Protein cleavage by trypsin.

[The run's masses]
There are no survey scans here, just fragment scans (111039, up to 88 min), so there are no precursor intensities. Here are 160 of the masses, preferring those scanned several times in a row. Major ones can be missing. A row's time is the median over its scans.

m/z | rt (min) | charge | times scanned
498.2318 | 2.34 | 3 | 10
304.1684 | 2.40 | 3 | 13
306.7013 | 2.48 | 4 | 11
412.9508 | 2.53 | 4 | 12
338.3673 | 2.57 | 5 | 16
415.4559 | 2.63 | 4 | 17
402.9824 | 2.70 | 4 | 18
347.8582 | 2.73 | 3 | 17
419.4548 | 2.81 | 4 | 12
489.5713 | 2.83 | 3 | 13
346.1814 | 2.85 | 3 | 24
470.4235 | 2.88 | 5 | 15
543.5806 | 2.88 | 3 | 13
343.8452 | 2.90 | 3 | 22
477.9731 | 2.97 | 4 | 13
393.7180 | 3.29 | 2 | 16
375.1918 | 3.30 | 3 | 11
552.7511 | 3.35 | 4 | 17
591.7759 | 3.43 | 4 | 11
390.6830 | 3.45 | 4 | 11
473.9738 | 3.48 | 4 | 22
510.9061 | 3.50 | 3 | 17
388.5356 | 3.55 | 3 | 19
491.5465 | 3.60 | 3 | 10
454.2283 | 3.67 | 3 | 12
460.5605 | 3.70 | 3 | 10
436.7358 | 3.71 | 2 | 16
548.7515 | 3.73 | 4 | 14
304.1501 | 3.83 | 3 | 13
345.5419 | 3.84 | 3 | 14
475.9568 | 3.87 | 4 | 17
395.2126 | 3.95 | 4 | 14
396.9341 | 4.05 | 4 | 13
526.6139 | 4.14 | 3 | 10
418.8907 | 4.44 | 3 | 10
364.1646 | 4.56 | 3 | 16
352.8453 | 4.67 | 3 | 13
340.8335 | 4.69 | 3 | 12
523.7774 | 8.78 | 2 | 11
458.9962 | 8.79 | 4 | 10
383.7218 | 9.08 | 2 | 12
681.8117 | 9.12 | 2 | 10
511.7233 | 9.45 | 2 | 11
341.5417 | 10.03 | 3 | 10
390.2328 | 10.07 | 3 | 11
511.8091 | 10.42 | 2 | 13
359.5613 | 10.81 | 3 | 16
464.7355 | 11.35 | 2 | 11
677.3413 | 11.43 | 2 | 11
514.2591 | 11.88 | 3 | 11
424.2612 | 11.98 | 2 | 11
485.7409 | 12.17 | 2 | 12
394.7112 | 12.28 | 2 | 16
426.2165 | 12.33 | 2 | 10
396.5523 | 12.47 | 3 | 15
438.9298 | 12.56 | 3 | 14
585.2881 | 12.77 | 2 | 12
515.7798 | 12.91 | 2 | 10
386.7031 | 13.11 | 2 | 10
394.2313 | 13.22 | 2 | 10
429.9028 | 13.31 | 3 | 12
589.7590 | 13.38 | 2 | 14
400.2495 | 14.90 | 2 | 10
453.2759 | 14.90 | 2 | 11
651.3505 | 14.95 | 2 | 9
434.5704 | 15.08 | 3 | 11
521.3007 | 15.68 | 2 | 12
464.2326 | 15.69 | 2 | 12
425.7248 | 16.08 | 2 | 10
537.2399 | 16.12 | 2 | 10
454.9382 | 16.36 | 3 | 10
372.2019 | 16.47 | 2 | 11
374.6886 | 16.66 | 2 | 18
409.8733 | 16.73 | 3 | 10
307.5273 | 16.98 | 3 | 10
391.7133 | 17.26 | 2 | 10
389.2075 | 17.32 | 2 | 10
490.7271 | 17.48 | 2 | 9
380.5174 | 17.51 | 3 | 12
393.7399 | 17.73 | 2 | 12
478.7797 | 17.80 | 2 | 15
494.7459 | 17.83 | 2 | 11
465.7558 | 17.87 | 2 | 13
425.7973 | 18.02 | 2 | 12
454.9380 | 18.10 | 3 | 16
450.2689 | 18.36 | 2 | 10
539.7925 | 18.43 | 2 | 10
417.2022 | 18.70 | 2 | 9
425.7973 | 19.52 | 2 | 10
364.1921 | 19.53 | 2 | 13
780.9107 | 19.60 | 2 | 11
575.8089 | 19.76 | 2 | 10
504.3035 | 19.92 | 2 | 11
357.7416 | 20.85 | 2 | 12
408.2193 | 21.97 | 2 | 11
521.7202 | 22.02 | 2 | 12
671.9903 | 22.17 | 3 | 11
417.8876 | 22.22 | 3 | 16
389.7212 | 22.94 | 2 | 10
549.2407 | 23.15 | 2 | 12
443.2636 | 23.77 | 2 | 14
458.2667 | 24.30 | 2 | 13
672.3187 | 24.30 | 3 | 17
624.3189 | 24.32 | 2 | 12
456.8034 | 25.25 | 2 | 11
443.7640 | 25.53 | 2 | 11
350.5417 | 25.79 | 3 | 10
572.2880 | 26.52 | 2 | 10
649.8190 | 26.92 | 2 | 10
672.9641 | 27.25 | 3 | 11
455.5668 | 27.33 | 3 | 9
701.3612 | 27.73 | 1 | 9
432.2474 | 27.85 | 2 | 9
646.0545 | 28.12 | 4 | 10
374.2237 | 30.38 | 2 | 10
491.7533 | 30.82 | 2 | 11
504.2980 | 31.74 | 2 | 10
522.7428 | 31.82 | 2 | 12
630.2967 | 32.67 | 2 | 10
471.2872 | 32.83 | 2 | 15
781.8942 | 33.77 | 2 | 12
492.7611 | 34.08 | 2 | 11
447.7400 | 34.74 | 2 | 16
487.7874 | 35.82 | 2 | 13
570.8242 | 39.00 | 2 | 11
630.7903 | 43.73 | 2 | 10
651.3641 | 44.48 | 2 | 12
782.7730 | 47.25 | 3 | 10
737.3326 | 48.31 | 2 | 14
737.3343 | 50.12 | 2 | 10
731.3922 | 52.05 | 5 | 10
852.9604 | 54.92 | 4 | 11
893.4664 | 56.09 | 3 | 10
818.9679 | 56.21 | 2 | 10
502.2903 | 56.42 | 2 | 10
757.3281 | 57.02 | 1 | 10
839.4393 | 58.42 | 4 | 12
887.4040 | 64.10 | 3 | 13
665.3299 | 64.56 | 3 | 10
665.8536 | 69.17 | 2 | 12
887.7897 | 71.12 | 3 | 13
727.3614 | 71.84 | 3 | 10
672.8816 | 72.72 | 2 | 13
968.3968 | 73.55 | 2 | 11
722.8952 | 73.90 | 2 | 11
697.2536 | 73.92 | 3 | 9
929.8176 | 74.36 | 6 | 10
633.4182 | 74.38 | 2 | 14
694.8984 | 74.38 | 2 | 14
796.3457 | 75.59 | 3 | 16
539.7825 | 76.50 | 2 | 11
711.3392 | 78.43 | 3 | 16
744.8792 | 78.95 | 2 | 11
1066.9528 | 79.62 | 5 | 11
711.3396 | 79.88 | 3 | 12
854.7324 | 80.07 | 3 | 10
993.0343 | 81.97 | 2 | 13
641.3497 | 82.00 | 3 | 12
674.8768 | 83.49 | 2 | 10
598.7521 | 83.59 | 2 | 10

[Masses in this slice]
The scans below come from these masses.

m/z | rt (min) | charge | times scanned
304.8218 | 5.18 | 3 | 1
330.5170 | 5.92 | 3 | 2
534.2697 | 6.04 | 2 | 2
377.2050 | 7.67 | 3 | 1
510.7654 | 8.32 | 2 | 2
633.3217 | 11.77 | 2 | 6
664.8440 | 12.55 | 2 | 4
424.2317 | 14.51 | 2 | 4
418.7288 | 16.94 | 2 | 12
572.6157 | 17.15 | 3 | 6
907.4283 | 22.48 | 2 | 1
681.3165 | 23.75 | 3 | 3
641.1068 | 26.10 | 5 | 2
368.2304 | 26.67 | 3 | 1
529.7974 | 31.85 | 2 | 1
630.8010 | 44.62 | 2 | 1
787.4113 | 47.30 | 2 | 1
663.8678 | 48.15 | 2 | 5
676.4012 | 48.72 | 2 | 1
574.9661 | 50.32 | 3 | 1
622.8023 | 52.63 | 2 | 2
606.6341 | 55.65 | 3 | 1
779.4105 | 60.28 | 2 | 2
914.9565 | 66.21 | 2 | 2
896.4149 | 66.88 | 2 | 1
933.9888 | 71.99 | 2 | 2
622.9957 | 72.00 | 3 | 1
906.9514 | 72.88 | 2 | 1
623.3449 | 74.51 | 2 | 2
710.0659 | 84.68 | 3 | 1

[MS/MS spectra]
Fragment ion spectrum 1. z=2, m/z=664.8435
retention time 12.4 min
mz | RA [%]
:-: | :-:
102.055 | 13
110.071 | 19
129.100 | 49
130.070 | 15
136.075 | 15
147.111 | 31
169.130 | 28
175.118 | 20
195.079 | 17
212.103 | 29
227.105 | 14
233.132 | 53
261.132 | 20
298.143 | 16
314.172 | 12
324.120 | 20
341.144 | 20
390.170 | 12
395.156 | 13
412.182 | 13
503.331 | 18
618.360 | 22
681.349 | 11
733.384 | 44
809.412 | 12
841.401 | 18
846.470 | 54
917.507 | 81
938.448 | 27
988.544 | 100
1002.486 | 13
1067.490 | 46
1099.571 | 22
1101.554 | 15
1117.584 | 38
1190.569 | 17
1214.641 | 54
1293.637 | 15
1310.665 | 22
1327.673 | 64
Peak assignments: 175.118 y1 | 503.331 y4 | 618.360 y5 | 733.384 y6 | 846.470 y7 | 917.507 y8 | 988.544 y9 | 1117.584 y10 | 1214.641 y11 | 212.103 b2 | 341.144 b3 | 412.182 b4 | 1099.571 y10-H2O | 195.079 b2-NH3 | 324.120 b3-NH3 | 395.156 b4-NH3 | 227.105 internal-PE | 102.055 immonium E
Call: NPEAALDDSLKR
Probability: 99%
Alternatives: none

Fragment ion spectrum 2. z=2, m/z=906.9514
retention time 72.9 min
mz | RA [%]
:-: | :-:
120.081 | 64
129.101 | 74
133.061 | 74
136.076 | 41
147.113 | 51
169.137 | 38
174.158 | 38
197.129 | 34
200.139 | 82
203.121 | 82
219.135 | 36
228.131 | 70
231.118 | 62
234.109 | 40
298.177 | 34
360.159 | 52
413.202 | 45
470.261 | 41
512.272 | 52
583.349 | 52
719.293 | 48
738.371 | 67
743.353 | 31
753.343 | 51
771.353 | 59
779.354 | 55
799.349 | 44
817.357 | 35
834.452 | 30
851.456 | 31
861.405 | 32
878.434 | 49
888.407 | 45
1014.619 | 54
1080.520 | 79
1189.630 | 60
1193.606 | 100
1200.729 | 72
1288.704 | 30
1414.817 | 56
Peak assignments: 147.113 y1 | 738.371 y6 | 851.456 y7 | 1080.520 y9 | 1193.606 y10 | 231.118 b2 | 360.159 b3 | 129.101 y1-H2O | 203.121 a2 | 120.081 immonium F | 136.076 immonium Y
Call: MVEFLLDNLGEYEIK
Probability: 90%
Alternatives: none

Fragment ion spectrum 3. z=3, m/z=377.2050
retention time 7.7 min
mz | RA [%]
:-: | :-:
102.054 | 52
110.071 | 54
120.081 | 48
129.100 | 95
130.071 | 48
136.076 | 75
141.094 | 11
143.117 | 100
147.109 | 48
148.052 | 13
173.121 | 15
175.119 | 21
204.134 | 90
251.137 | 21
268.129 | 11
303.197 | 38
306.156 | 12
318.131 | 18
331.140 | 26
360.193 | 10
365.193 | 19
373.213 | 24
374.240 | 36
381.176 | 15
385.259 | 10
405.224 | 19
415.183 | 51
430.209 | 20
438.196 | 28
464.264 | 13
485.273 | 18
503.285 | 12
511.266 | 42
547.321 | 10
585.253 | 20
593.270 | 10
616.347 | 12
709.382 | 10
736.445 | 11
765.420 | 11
Peak assignments: 204.134 y2 | 303.197 y3 | 374.240 y4 | 503.285 y5 | 765.420 y7 | 365.193 b3 | 464.264 b4 | 485.273 y5-H2O | 102.054 immonium E | 110.071 immonium H | 136.076 immonium Y
Call: NIHVYEAVGK
Probability: 99%
Alternatives: none

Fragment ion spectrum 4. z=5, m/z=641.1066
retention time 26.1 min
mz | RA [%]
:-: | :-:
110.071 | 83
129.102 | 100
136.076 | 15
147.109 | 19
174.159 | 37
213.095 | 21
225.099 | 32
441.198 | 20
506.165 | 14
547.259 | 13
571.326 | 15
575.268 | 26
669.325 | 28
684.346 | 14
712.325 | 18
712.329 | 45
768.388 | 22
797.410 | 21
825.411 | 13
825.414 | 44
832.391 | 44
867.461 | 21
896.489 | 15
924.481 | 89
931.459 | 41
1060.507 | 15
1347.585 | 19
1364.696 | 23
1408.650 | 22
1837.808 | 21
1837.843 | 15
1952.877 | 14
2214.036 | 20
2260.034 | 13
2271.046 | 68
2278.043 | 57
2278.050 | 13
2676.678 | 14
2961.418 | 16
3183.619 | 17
Peak assignments: 669.325 y5 | 832.391 y6 | 931.459 y7 | 1060.507 y8 | 1408.650 y11 | 1837.843 y15 | 1952.877 y16 | 2278.043 y19 | 225.099 b2 | 575.268 b5 | 712.329 b6 | 825.411 b7 | 924.481 b8 | 2271.046 b20 | 129.102 y1-H2O | 768.388 y6-CH4SO | 867.461 y7-CH4SO | 2214.036 y19-CH4SO | 2260.034 y19-H2O | 896.489 a8 | 441.198 internal-PDLD | 110.071 immonium H | 136.076 immonium Y
Call: SHNVHHLVPDLDGDKEPNHEVYFDM(+15.99)IK
Probability: 90%
Alternatives: none

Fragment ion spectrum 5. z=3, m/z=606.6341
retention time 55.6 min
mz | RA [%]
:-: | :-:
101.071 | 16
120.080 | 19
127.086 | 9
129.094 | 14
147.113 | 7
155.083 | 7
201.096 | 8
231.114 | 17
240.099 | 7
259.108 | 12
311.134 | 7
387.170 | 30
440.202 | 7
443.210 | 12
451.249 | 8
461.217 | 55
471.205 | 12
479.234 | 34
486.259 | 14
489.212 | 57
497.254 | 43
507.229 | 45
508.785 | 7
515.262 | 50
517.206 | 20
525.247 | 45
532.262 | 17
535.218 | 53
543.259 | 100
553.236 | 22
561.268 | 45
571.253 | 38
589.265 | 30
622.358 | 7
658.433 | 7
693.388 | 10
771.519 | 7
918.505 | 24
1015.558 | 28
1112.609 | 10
Peak assignments: 147.113 y1 | 622.358 y6 | 693.388 y7 | 918.505 y9 | 1015.558 y10 | 1112.609 y11 | 259.108 b2 | 387.170 b3 | 517.206 b4-NH3 | 231.114 a2 | 101.071 immonium Q | 120.080 immonium F
Call: (-17.03)-QFQFDGPPPQAGAIYAK
Probability: 99%
Alternatives: none

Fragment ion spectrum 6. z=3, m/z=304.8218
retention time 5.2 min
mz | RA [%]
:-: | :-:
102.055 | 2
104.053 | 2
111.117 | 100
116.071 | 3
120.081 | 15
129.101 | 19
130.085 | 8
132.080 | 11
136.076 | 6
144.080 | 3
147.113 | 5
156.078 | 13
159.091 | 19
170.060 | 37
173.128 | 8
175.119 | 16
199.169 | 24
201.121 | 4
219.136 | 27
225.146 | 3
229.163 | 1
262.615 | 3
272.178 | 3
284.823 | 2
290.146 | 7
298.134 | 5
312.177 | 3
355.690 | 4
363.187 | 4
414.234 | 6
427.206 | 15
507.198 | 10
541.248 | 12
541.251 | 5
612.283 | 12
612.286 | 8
Peak assignments: 175.119 y1 | 290.146 y2 | 427.206 y3 | 541.248 y4 | 612.283 y5 | 363.187 y6++ | 262.615 y4-NH3++ | 298.134 y5-NH3++ | 272.178 a2 | 159.091 immonium W
Call: WLANHDR isolated at M+1
Probability: 99%
Alternatives: none

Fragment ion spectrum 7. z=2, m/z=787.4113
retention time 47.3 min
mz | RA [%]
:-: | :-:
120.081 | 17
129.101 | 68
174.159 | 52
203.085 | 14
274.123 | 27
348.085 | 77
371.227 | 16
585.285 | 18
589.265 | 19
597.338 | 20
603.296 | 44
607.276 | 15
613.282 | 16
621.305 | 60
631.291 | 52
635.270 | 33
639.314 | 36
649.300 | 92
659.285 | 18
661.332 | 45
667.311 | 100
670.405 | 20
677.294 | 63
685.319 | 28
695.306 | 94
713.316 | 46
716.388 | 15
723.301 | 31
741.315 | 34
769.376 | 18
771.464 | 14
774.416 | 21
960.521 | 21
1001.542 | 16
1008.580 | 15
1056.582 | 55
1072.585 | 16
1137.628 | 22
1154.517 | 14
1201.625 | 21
Peak assignments: 661.332 y5 | 774.416 y6 | 1001.542 y8 | 1072.585 y9 | 1201.625 y10 | 203.085 b2 | 274.123 b3 | 597.338 y5-CH4SO | 1008.580 y9-CH4SO | 1137.628 y10-CH4SO
Call: MAAVEANLLPEM(+15.99)LR
Probability: 90%
Alternatives: none

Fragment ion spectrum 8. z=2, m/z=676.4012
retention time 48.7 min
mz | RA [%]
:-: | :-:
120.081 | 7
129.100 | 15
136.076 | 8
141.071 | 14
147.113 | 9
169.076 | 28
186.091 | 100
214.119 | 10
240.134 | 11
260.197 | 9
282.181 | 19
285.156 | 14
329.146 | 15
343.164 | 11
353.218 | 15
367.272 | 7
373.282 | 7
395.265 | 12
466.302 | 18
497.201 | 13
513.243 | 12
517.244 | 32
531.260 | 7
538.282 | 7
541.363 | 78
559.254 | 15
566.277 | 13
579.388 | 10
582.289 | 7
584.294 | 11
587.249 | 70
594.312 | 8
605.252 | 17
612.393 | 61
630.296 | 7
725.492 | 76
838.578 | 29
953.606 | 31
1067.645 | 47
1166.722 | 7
Peak assignments: 147.113 y1 | 260.197 y2 | 373.282 y3 | 725.492 y7 | 838.578 y8 | 953.606 y9 | 1067.645 y10 | 1166.722 y11 | 186.091 b2 | 285.156 b3 | 497.201 b5-NH3 | 214.119 internal-NV | 240.134 internal-APA | 282.181 internal-IAP | 329.146 internal-VND | 343.164 internal-NDI | 353.218 internal-IAPA | 395.265 internal-IIAP
Call: ANVNDIIAPALIK
Probability: 99%
Alternatives: none

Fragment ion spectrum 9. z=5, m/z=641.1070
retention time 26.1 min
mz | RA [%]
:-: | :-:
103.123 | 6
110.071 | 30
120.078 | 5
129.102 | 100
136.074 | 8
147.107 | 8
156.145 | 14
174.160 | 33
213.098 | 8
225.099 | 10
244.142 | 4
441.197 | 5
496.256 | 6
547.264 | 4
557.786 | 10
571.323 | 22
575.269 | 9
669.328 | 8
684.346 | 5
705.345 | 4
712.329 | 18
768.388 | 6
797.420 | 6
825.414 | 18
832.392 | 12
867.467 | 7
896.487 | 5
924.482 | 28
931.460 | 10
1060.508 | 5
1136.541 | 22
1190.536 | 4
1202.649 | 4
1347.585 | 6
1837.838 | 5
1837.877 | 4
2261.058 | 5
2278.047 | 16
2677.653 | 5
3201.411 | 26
The same precursor as scan 4 and at about the same time. Shared peaks include that scan's b7, b8, y5, y6, y7, y8, y15 and y19.
Peak assignments: 669.328 y5 | 832.392 y6 | 931.460 y7 | 1060.508 y8 | 1837.838 y15 | 2278.047 y19 | 225.099 b2 | 575.269 b5 | 712.329 b6 | 825.414 b7 | 924.482 b8 | 129.102 y1-H2O | 867.467 y7-CH4SO | 797.420 a7 | 896.487 a8 | 441.197 internal-PDLD | 110.071 immonium H | 136.074 immonium Y
Call: SHNVHHLVPDLDGDKEPNHEVYFDM(+15.99)IK
Probability: 90%
Alternatives: none

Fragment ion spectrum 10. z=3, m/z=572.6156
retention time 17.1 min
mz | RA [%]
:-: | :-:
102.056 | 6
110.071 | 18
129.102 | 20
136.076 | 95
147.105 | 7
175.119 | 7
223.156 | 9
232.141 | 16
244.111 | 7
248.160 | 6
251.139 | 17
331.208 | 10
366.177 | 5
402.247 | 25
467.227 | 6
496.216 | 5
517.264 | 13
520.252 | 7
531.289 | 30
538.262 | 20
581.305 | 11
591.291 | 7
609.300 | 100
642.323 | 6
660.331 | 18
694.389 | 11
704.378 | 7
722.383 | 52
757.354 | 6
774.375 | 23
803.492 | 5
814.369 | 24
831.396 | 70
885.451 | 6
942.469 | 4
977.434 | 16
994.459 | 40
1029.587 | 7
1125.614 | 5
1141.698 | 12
Peak assignments: 175.119 y1 | 232.141 y2 | 331.208 y3 | 402.247 y4 | 531.289 y5 | 660.331 y6 | 774.375 y7 | 831.396 y8 | 994.459 y9 | 366.177 b3 | 467.227 b4 | 538.262 b5 | 609.300 b6 | 722.383 b7 | 885.451 b8 | 942.469 b9 | 642.323 y6-H2O | 757.354 y7-NH3 | 814.369 y8-NH3 | 977.434 y9-NH3 | 520.252 b5-H2O | 591.291 b6-H2O | 704.378 b7-H2O | 223.156 a2 | 581.305 a6 | 694.389 a7 | 102.056 immonium E | 110.071 immonium H | 136.076 immonium Y
Call: HIDTAAIYGNEEAVGR
Probability: 99%
Alternatives: none

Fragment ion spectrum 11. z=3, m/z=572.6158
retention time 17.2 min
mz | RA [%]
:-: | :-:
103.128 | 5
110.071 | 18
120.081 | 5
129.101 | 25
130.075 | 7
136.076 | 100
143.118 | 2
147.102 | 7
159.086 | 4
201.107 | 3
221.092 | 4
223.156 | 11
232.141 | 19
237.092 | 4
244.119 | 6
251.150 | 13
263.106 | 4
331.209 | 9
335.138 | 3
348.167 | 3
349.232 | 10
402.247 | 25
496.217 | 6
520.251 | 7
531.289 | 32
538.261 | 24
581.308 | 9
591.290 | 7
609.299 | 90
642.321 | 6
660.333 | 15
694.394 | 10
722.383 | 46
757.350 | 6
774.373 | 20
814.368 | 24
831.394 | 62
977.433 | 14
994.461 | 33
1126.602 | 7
Same precursor as scan 10 and at about the same time. The peaks in common include scan 10's y2, y3, y4, y5, y6, y7, y8 and y9.
Peak assignments: 232.141 y2 | 331.209 y3 | 402.247 y4 | 531.289 y5 | 660.333 y6 | 774.373 y7 | 831.394 y8 | 994.461 y9 | 251.150 b2 | 538.261 b5 | 609.299 b6 | 722.383 b7 | 642.321 y6-H2O | 757.350 y7-NH3 | 814.368 y8-NH3 | 977.433 y9-NH3 | 348.167 b3-H2O | 520.251 b5-H2O | 591.290 b6-H2O | 223.156 a2 | 581.308 a6 | 221.092 internal-YG | 335.138 internal-YGN | 110.071 immonium H | 136.076 immonium Y
Call: HIDTAAIYGNEEAVGR
Probability: 99%
Alternatives: none

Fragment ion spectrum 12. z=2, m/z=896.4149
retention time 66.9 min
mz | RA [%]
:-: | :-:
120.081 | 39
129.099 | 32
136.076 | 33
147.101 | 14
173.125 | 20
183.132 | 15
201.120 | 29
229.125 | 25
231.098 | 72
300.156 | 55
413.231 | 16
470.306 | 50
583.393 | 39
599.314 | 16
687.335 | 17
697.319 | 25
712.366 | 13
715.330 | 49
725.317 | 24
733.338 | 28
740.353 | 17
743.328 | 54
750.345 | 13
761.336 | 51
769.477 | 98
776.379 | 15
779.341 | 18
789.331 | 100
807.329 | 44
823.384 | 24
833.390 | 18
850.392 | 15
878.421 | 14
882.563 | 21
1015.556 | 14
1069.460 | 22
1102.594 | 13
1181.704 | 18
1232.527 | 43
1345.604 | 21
Peak assignments: 823.384 y7 | 1069.460 y9 | 1232.527 y10 | 1345.604 y11 | 300.156 b3 | 201.120 a2 | 120.081 immonium F | 136.076 immonium Y
Call: EVAFLYDMVDEEGFK
Probability: 90%
Alternatives: none

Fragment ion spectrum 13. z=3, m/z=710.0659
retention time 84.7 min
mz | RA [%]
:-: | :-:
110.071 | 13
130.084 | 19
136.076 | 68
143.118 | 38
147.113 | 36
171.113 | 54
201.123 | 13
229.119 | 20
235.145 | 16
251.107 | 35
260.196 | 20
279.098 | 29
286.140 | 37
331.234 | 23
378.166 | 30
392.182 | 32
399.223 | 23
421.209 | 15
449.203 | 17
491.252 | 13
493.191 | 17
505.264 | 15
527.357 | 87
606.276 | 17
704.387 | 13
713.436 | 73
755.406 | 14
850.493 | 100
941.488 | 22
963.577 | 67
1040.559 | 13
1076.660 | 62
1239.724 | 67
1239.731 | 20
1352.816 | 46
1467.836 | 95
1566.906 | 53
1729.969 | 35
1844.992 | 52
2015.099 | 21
Peak assignments: 147.113 y1 | 260.196 y2 | 331.234 y3 | 527.357 y5 | 713.436 y6 | 850.493 y7 | 963.577 y8 | 1076.660 y9 | 1239.724 y10 | 1352.816 y11 | 1467.836 y12 | 1566.906 y13 | 1729.969 y14 | 1844.992 y15 | 2015.099 y17 | 171.113 b2 | 399.223 b4 | 130.084 y1-NH3 | 143.118 a2 | 704.387 precursor-NH3+++ | 201.123 internal-LD-CO | 229.119 internal-LD | 279.098 internal-DY | 286.140 internal-GLD | 378.166 internal-DYV | 392.182 internal-LDY | 449.203 internal-GLDY | 491.252 internal-LDYV | 493.191 internal-DYVD | 505.264 internal-DLYL | 110.071 immonium H | 136.076 immonium Y
Call: LGLDYVDLYLIHWPVALK
Probability: 99%
Alternatives: none

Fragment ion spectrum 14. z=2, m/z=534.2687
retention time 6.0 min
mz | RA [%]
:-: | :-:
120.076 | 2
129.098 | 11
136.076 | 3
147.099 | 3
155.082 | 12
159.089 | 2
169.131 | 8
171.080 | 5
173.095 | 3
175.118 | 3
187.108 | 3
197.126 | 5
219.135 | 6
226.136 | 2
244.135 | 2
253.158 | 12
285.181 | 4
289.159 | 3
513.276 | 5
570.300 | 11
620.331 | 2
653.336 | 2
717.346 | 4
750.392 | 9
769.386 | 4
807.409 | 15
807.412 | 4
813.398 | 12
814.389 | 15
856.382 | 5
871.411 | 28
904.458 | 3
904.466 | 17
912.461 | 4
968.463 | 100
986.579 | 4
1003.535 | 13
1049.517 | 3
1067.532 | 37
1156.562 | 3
Peak assignments: 175.118 y1 | 513.276 y5 | 570.300 y6 | 717.346 y7 | 814.389 y8 | 871.411 y9 | 968.463 y10 | 197.126 b2 | 653.336 y7-CH4SO | 750.392 y8-CH4SO | 807.412 y9-CH4SO | 904.466 y10-CH4SO | 169.131 a2 | 1067.532 precursor | 155.082 internal-PG
Call: VPGPM(+15.99)GPSGPR
Probability: 98%
Alternatives: none

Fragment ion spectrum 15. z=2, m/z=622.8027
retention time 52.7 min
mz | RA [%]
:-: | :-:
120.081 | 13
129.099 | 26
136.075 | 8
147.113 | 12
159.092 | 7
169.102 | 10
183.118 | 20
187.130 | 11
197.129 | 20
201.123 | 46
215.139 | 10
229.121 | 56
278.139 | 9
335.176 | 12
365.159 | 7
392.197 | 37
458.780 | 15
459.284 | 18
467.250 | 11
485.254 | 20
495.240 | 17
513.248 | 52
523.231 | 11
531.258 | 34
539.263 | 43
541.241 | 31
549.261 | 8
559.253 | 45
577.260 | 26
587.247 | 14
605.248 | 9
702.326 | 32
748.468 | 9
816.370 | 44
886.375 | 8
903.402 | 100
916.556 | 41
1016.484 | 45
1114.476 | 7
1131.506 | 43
Peak assignments: 147.113 y1 | 335.176 y3 | 392.197 y4 | 539.263 y5 | 702.326 y6 | 816.370 y7 | 903.402 y8 | 1016.484 y9 | 1131.506 y10 | 229.121 b2 | 886.375 y8-NH3 | 1114.476 y10-NH3 | 201.123 a2 | 120.081 immonium F | 136.075 immonium Y
Call: LDLSNYFGGMK
Probability: 99%
Alternatives: none

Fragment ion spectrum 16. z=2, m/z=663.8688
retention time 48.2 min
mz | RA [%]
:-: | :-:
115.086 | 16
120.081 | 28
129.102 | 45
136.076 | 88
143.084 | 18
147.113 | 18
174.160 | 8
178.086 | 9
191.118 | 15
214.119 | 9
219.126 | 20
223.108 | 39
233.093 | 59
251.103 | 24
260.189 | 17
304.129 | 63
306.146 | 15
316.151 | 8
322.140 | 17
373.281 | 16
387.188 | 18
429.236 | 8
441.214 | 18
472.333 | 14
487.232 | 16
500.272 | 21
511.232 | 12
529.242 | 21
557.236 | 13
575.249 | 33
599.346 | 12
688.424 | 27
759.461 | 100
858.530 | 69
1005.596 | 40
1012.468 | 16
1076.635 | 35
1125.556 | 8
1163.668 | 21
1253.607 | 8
Peak assignments: 147.113 y1 | 373.281 y3 | 688.424 y6 | 759.461 y7 | 858.530 y8 | 1005.596 y9 | 1076.635 y10 | 1163.668 y11 | 251.103 b2 | 322.140 b3 | 129.102 y1-H2O | 233.093 b2-H2O | 304.129 b3-H2O | 223.108 a2 | 306.146 internal-SAF | 316.151 internal-SEV | 387.188 internal-VASE | 429.236 internal-SEVL | 120.081 immonium F | 136.076 immonium Y
Call: YSAFVASEVLIK
Probability: 99%
Alternatives: none

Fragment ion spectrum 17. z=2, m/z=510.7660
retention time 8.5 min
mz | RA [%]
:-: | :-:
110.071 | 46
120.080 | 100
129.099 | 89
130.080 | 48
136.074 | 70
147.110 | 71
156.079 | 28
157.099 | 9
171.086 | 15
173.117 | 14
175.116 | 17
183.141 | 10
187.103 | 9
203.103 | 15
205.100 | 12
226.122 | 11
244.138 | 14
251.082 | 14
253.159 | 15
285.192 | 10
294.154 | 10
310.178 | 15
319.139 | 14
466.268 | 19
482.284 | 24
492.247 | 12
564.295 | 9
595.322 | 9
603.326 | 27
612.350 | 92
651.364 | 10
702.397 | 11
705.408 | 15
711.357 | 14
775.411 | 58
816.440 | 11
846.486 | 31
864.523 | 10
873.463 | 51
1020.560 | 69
Peak assignments: 147.110 y1 | 310.178 y2 | 466.268 y4 | 603.326 y5 | 702.397 y6 | 816.440 y7 | 873.463 y8 | 205.100 b2 | 319.139 b3 | 711.357 b7 | 157.099 internal-GV | 110.071 immonium H | 120.080 immonium F | 136.074 immonium Y
Call: FGNVHGVYK
Probability: 99%
Alternatives: none

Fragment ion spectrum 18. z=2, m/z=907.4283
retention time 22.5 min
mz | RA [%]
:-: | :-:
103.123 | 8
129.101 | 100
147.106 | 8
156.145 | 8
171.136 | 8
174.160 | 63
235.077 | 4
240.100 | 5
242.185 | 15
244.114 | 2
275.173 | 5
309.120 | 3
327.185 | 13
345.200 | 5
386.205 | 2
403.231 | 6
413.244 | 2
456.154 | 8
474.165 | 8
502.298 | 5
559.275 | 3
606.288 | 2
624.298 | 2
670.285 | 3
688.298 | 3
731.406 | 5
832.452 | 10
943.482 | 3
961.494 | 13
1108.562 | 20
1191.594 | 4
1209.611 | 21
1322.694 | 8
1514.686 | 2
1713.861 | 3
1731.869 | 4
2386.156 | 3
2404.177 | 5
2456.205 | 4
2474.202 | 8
Peak assignments: 275.173 y3 | 403.231 y4 | 502.298 y5 | 731.406 y7 | 832.452 y8 | 961.494 y9 | 1108.562 y10 | 1209.611 y11 | 1322.694 y12 | 129.101 y1-H2O | 386.205 y4-NH3 | 943.482 y9-H2O | 1191.594 y11-H2O | 240.100 b2-H2O | 474.165 b4-H2O | 688.298 b6-H2O
Call: EQSM(+15.99)LTFETTQVQGAK
Probability: 90%
Alternatives: none

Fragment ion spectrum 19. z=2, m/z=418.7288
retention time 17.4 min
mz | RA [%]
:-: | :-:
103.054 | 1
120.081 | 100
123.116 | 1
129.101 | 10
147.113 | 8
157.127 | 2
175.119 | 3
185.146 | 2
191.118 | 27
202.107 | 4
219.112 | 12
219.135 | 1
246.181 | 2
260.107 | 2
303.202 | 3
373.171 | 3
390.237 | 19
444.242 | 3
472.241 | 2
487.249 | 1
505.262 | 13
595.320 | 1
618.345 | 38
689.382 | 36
Peak assignments: 147.113 y1 | 246.181 y2 | 303.202 y3 | 390.237 y4 | 505.262 y5 | 618.345 y6 | 689.382 y7 | 219.112 b2 | 129.101 y1-H2O | 487.249 y5-H2O | 191.118 a2 | 373.171 internal-LDSG | 120.081 immonium F
Call: FALDSGVK
Probability: 99%
Alternatives: none

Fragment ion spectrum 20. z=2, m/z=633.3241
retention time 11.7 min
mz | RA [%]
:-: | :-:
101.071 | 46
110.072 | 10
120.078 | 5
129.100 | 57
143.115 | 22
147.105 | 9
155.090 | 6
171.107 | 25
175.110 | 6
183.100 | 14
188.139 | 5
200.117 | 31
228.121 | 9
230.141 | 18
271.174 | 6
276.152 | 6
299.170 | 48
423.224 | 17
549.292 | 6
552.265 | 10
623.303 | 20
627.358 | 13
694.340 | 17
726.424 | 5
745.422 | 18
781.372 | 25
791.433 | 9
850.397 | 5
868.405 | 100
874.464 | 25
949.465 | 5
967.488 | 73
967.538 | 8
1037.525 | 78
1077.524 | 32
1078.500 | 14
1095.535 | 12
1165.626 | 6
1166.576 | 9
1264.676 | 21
Peak assignments: 276.152 y2 | 423.224 y3 | 552.265 y4 | 623.303 y5 | 694.340 y6 | 781.372 y7 | 868.405 y8 | 1095.535 y10 | 1166.576 y11 | 299.170 b3 | 850.397 y8-H2O | 949.465 y9-H2O | 1077.524 y10-H2O | 1078.500 y10-NH3 | 143.115 a2 | 271.174 a3 | 101.071 immonium Q
Call: VAQVSSAAEFEK
Probability: 99%
Alternatives: none

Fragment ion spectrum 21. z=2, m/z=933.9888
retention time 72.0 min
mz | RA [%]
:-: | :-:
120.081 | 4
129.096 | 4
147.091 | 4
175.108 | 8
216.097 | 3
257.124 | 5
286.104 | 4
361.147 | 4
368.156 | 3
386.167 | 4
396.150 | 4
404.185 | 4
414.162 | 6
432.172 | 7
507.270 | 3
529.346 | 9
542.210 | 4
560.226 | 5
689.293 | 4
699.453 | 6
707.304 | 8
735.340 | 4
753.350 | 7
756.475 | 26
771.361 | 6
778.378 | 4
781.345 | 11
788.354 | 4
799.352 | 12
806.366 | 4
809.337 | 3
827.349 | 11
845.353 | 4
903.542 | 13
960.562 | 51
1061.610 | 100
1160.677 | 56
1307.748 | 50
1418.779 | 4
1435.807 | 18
Peak assignments: 529.346 y5 | 699.453 y7 | 756.475 y8 | 903.542 y9 | 960.562 y10 | 1061.610 y11 | 1160.677 y12 | 1307.748 y13 | 1435.807 y14 | 432.172 b5 | 560.226 b6 | 707.304 b7 | 806.366 b8 | 1418.779 y14-NH3 | 286.104 b3-H2O | 414.162 b5-H2O | 689.293 b7-H2O | 788.354 b8-H2O | 778.378 a8 | 257.124 internal-GAQ | 386.167 internal-EGAQ | 120.081 immonium F
Call: SSEGAQFVTGFGGIGALLR
Probability: 99%
Alternatives: none

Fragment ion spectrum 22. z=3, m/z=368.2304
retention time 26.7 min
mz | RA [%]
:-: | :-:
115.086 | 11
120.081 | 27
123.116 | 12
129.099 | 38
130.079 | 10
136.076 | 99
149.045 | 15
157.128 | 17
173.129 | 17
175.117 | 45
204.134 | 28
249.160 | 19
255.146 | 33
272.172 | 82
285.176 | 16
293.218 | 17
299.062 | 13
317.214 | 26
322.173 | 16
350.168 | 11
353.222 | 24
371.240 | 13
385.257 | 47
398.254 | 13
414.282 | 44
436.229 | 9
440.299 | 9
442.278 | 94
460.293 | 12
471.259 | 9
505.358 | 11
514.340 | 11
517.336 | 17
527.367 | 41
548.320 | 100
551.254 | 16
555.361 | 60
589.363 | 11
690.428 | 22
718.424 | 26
Peak assignments: 175.117 y1 | 272.172 y2 | 385.257 y3 | 548.320 y4 | 371.240 b3 | 442.278 b4 | 555.361 b5 | 718.424 b6 | 255.146 y2-NH3 | 414.282 a4 | 527.367 a5 | 690.428 a6 | 136.076 immonium Y
Call: RITALYLPR
Probability: 99%
Alternatives: none

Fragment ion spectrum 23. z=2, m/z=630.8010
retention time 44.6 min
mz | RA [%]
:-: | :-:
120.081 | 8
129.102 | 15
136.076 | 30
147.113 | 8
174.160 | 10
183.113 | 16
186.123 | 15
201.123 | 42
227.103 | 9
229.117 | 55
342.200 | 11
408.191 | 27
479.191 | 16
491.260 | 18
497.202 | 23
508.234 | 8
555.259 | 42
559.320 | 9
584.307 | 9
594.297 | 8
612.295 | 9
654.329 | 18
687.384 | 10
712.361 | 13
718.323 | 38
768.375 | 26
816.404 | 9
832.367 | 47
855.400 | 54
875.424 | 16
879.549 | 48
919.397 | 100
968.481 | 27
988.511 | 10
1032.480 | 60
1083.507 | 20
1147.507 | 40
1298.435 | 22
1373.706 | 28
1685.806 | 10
Compared with scan 15, this peptide measures about 16.00 Da heavier. The peaks in common include scan 15's b2 and y1. Moved by the same mass: that scan's y4 to 408.191, y5 to 555.259, y6 to 718.323, y7 to 832.367, y8 to 919.397.
Peak assignments: 147.113 y1 | 408.191 y4 | 555.259 y5 | 718.323 y6 | 832.367 y7 | 919.397 y8 | 1032.480 y9 | 1147.507 y10 | 229.117 b2 | 342.200 b3 | 129.102 y1-H2O | 491.260 y5-CH4SO | 855.400 y8-CH4SO | 968.481 y9-CH4SO | 508.234 y9-NH3++ | 1083.507 y10-CH4SO | 201.123 a2 | 120.081 immonium F | 136.076 immonium Y
Call: LDLSNYFGGM(+15.99)K
Probability: 99%
Alternatives: none

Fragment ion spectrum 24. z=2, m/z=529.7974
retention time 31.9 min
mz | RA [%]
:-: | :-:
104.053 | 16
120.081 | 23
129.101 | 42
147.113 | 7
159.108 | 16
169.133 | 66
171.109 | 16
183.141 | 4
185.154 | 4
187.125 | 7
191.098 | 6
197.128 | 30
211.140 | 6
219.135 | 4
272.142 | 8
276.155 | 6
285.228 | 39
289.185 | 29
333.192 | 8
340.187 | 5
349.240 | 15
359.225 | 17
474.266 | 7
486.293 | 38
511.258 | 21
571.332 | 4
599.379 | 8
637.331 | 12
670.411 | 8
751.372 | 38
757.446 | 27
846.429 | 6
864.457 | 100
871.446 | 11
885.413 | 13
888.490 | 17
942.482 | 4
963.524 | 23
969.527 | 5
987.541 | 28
Peak assignments: 147.113 y1 | 276.155 y2 | 486.293 y4 | 599.379 y5 | 670.411 y6 | 757.446 y7 | 888.490 y8 | 987.541 y9 | 171.109 b2 | 129.101 y1-H2O | 871.446 y8-NH3 | 340.187 internal-PIE | 104.053 immonium M
Call: AVMSALPIEK
Probability: 99%
Alternatives: none

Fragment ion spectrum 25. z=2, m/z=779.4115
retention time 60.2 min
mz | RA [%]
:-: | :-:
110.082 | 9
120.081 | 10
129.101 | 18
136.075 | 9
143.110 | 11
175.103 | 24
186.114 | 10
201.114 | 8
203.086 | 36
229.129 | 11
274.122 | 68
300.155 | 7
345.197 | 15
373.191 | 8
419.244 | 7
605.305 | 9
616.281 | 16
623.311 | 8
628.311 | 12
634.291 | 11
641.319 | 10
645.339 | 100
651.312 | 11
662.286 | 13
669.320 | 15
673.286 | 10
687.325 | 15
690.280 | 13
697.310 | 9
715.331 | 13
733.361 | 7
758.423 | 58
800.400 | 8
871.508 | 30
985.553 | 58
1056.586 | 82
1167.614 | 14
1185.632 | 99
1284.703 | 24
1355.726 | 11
Relative to scan 7, this peptide measures about 16.00 Da lighter. The peaks in common include scan 7's b2 and b3. Moved by the same mass: scan 7's y5 to 645.339, y6 to 758.423, y8 to 985.553, y9 to 1056.586, y10 to 1185.632.
Peak assignments: 419.244 y3 | 645.339 y5 | 758.423 y6 | 871.508 y7 | 985.553 y8 | 1056.586 y9 | 1185.632 y10 | 1284.703 y11 | 1355.726 y12 | 203.086 b2 | 274.122 b3 | 373.191 b4 | 800.400 b8 | 628.311 y5-NH3 | 1167.614 y10-H2O | 345.197 a4 | 300.155 internal-AVE
Call: MAAVEANLLPEMLR
Probability: 99%
Alternatives: none

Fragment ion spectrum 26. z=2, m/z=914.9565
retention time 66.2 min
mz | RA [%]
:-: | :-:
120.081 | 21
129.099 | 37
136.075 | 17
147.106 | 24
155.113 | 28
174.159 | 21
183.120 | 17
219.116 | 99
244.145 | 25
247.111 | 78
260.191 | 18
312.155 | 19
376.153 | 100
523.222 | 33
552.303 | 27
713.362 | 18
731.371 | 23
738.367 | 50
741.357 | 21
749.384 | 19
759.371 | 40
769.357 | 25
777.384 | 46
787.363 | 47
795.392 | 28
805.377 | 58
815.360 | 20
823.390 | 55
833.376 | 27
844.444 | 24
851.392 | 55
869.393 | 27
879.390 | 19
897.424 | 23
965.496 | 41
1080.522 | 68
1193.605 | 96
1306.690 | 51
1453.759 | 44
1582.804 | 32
Relative to scan 2, the neutral mass is about 16.01 Da heavier. Recurring here: scan 2's y6, y9 and y10.
Peak assignments: 552.303 y4 | 738.367 y6 | 965.496 y8 | 1080.522 y9 | 1193.605 y10 | 1306.690 y11 | 1453.759 y12 | 1582.804 y13 | 247.111 b2 | 376.153 b3 | 523.222 b4 | 749.384 b6 | 312.155 b3-CH4SO | 219.116 a2 | 120.081 immonium F | 136.075 immonium Y
Call: M(+15.99)VEFLLDNLGEYEIK
Probability: 99%
Alternatives: none

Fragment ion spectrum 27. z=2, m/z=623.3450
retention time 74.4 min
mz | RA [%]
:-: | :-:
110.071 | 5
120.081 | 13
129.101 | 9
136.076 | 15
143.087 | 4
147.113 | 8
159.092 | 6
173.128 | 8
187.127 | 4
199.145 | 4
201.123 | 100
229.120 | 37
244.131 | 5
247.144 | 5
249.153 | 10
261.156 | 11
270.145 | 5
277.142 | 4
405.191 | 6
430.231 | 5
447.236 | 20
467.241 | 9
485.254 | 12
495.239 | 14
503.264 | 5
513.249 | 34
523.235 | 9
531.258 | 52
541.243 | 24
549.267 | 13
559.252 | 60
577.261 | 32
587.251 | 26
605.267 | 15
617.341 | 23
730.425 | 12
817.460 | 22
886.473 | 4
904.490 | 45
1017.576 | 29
Peak assignments: 147.113 y1 | 261.156 y2 | 447.236 y3 | 617.341 y5 | 730.425 y6 | 817.460 y7 | 904.490 y8 | 1017.576 y9 | 229.120 b2 | 129.101 y1-H2O | 244.131 y2-NH3 | 886.473 y8-H2O | 201.123 a2 | 159.092 immonium W
Call: DILSSLGLWNK
Probability: 99%
Alternatives: none

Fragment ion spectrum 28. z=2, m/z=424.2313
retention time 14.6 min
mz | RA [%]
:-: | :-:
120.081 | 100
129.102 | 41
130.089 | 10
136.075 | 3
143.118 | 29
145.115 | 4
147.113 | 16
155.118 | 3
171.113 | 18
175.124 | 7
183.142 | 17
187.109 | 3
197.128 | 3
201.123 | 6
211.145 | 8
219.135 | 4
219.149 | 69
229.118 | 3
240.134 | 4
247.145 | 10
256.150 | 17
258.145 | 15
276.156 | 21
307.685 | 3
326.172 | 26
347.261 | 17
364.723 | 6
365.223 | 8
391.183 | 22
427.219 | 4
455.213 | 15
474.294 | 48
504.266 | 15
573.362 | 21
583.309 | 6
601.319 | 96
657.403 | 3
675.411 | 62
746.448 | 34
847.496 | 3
Peak assignments: 147.113 y1 | 276.156 y2 | 391.183 y3 | 504.266 y4 | 601.319 y5 | 247.145 b2 | 129.102 y1-H2O | 130.089 y1-NH3 | 258.145 y2-H2O | 583.309 y5-H2O | 219.149 a2 | 197.128 internal-VP | 201.123 internal-LD-CO | 211.145 internal-PL | 229.118 internal-LD | 326.172 internal-PLD | 455.213 internal-PLDE | 120.081 immonium F
Call: FVPLDEK
Probability: 99%
Alternatives: none

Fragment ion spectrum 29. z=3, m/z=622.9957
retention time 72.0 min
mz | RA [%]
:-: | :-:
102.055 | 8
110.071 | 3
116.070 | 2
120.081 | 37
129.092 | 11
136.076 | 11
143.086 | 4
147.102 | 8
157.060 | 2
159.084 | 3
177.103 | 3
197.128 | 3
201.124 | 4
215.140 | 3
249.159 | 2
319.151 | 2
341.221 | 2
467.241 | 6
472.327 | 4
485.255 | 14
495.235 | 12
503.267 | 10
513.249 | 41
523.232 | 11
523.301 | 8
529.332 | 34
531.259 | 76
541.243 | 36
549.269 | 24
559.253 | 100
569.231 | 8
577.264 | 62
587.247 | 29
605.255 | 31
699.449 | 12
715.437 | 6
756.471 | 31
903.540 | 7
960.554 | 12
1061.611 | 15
Same neutral mass as scan 21, at another charge and at about the same time. Recurring here: that scan's y7, y8, y9, y10 and y11.
Peak assignments: 472.327 y4 | 699.449 y7 | 756.471 y8 | 903.540 y9 | 960.554 y10 | 1061.611 y11 | 157.060 b2-H2O | 102.055 immonium E | 120.081 immonium F
Call: SSEGAQFVTGFGGIGALLR
Probability: 90%
Alternatives: none

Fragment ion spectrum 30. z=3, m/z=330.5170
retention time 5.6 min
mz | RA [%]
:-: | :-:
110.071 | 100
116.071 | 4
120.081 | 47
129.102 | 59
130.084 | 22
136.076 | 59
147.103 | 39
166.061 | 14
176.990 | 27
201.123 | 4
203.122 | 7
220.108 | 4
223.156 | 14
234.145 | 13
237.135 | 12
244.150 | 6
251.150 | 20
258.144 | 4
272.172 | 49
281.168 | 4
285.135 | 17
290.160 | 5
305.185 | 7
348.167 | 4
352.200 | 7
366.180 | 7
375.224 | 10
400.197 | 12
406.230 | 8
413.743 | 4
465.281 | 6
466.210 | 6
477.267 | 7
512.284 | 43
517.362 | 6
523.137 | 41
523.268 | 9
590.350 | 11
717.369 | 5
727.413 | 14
Peak assignments: 234.145 y2 | 305.185 y3 | 406.230 y4 | 477.267 y5 | 590.350 y6 | 727.413 y7 | 413.743 y8++ | 400.197 b3 | 129.102 y1-H2O | 130.084 y1-NH3 | 110.071 immonium H | 136.076 immonium Y
Call: YVHLATASK
Probability: 90%
Alternatives: none

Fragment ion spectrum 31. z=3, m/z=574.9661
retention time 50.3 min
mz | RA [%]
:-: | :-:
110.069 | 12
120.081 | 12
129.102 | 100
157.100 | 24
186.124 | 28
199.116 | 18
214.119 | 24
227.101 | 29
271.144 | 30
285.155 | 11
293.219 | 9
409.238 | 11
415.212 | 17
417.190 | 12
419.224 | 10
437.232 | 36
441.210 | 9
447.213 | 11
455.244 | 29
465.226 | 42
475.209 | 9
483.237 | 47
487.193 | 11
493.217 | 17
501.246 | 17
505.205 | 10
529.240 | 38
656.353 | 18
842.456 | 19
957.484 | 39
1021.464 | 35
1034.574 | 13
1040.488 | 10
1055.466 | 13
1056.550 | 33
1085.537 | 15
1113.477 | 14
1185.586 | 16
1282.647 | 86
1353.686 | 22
Peak assignments: 415.212 y3 | 656.353 y5 | 842.456 y7 | 957.484 y8 | 1056.550 y9 | 1185.586 y10 | 1282.647 y11 | 1353.686 y12 | 129.102 a2 | 186.124 internal-VN-CO | 214.119 internal-VN | 227.101 internal-PE | 285.155 internal-NVA
Call: GVNVAPEVDSVLQHMK
Probability: 99%
Alternatives: none

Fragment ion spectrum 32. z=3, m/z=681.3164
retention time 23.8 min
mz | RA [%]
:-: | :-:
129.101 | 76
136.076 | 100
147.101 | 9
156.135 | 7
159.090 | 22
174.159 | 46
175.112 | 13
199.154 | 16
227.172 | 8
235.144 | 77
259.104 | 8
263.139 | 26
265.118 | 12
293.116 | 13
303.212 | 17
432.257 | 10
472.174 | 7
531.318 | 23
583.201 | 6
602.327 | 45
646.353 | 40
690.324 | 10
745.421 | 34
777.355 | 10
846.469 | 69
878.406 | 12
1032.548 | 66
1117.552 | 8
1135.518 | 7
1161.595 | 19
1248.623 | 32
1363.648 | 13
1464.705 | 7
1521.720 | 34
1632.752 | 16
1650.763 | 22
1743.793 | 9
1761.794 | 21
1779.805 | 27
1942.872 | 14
Peak assignments: 303.212 y2 | 432.257 y3 | 646.353 y5 | 745.421 y6 | 846.469 y7 | 1032.548 y8 | 1161.595 y9 | 1248.623 y10 | 1363.648 y11 | 1464.705 y12 | 1521.720 y13 | 1650.763 y14 | 1779.805 y15 | 1942.872 y16 | 263.139 b2 | 1632.752 y14-H2O | 1761.794 y15-H2O | 235.144 a2 | 265.118 internal-YE-CO | 293.116 internal-YE | 136.076 immonium Y | 159.090 immonium W
Call: VYEEGTDSEWTVDVEKR
Probability: 99%
Alternatives: none

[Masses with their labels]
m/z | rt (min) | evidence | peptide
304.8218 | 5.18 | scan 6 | WLANHDR isolated at M+1
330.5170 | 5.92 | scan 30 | YVHLATASK
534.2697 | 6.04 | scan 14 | VPGPM(+15.99)GPSGPR
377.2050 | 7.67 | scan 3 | NIHVYEAVGK
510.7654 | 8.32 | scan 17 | FGNVHGVYK
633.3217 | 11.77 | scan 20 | VAQVSSAAEFEK
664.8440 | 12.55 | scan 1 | NPEAALDDSLKR
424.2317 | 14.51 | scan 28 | FVPLDEK
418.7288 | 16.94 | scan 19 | FALDSGVK
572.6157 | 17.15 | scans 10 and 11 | HIDTAAIYGNEEAVGR
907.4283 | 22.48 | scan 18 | EQSM(+15.99)LTFETTQVQGAK
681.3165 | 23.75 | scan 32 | VYEEGTDSEWTVDVEKR
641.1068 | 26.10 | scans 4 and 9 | SHNVHHLVPDLDGDKEPNHEVYFDM(+15.99)IK
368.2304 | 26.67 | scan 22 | RITALYLPR
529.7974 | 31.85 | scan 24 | AVMSALPIEK
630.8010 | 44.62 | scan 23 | LDLSNYFGGM(+15.99)K
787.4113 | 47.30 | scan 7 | MAAVEANLLPEM(+15.99)LR
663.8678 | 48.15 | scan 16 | YSAFVASEVLIK
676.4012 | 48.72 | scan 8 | ANVNDIIAPALIK
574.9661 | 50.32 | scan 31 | GVNVAPEVDSVLQHMK
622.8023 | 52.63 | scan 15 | LDLSNYFGGMK
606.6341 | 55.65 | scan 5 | (-17.03)-QFQFDGPPPQAGAIYAK
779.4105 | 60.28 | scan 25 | MAAVEANLLPEMLR
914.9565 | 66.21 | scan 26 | M(+15.99)VEFLLDNLGEYEIK
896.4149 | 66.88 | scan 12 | EVAFLYDMVDEEGFK
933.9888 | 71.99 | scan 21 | SSEGAQFVTGFGGIGALLR
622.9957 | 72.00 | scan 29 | SSEGAQFVTGFGGIGALLR
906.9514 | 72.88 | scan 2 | MVEFLLDNLGEYEIK
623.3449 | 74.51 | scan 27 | DILSSLGLWNK
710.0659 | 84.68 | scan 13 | LGLDYVDLYLIHWPVALK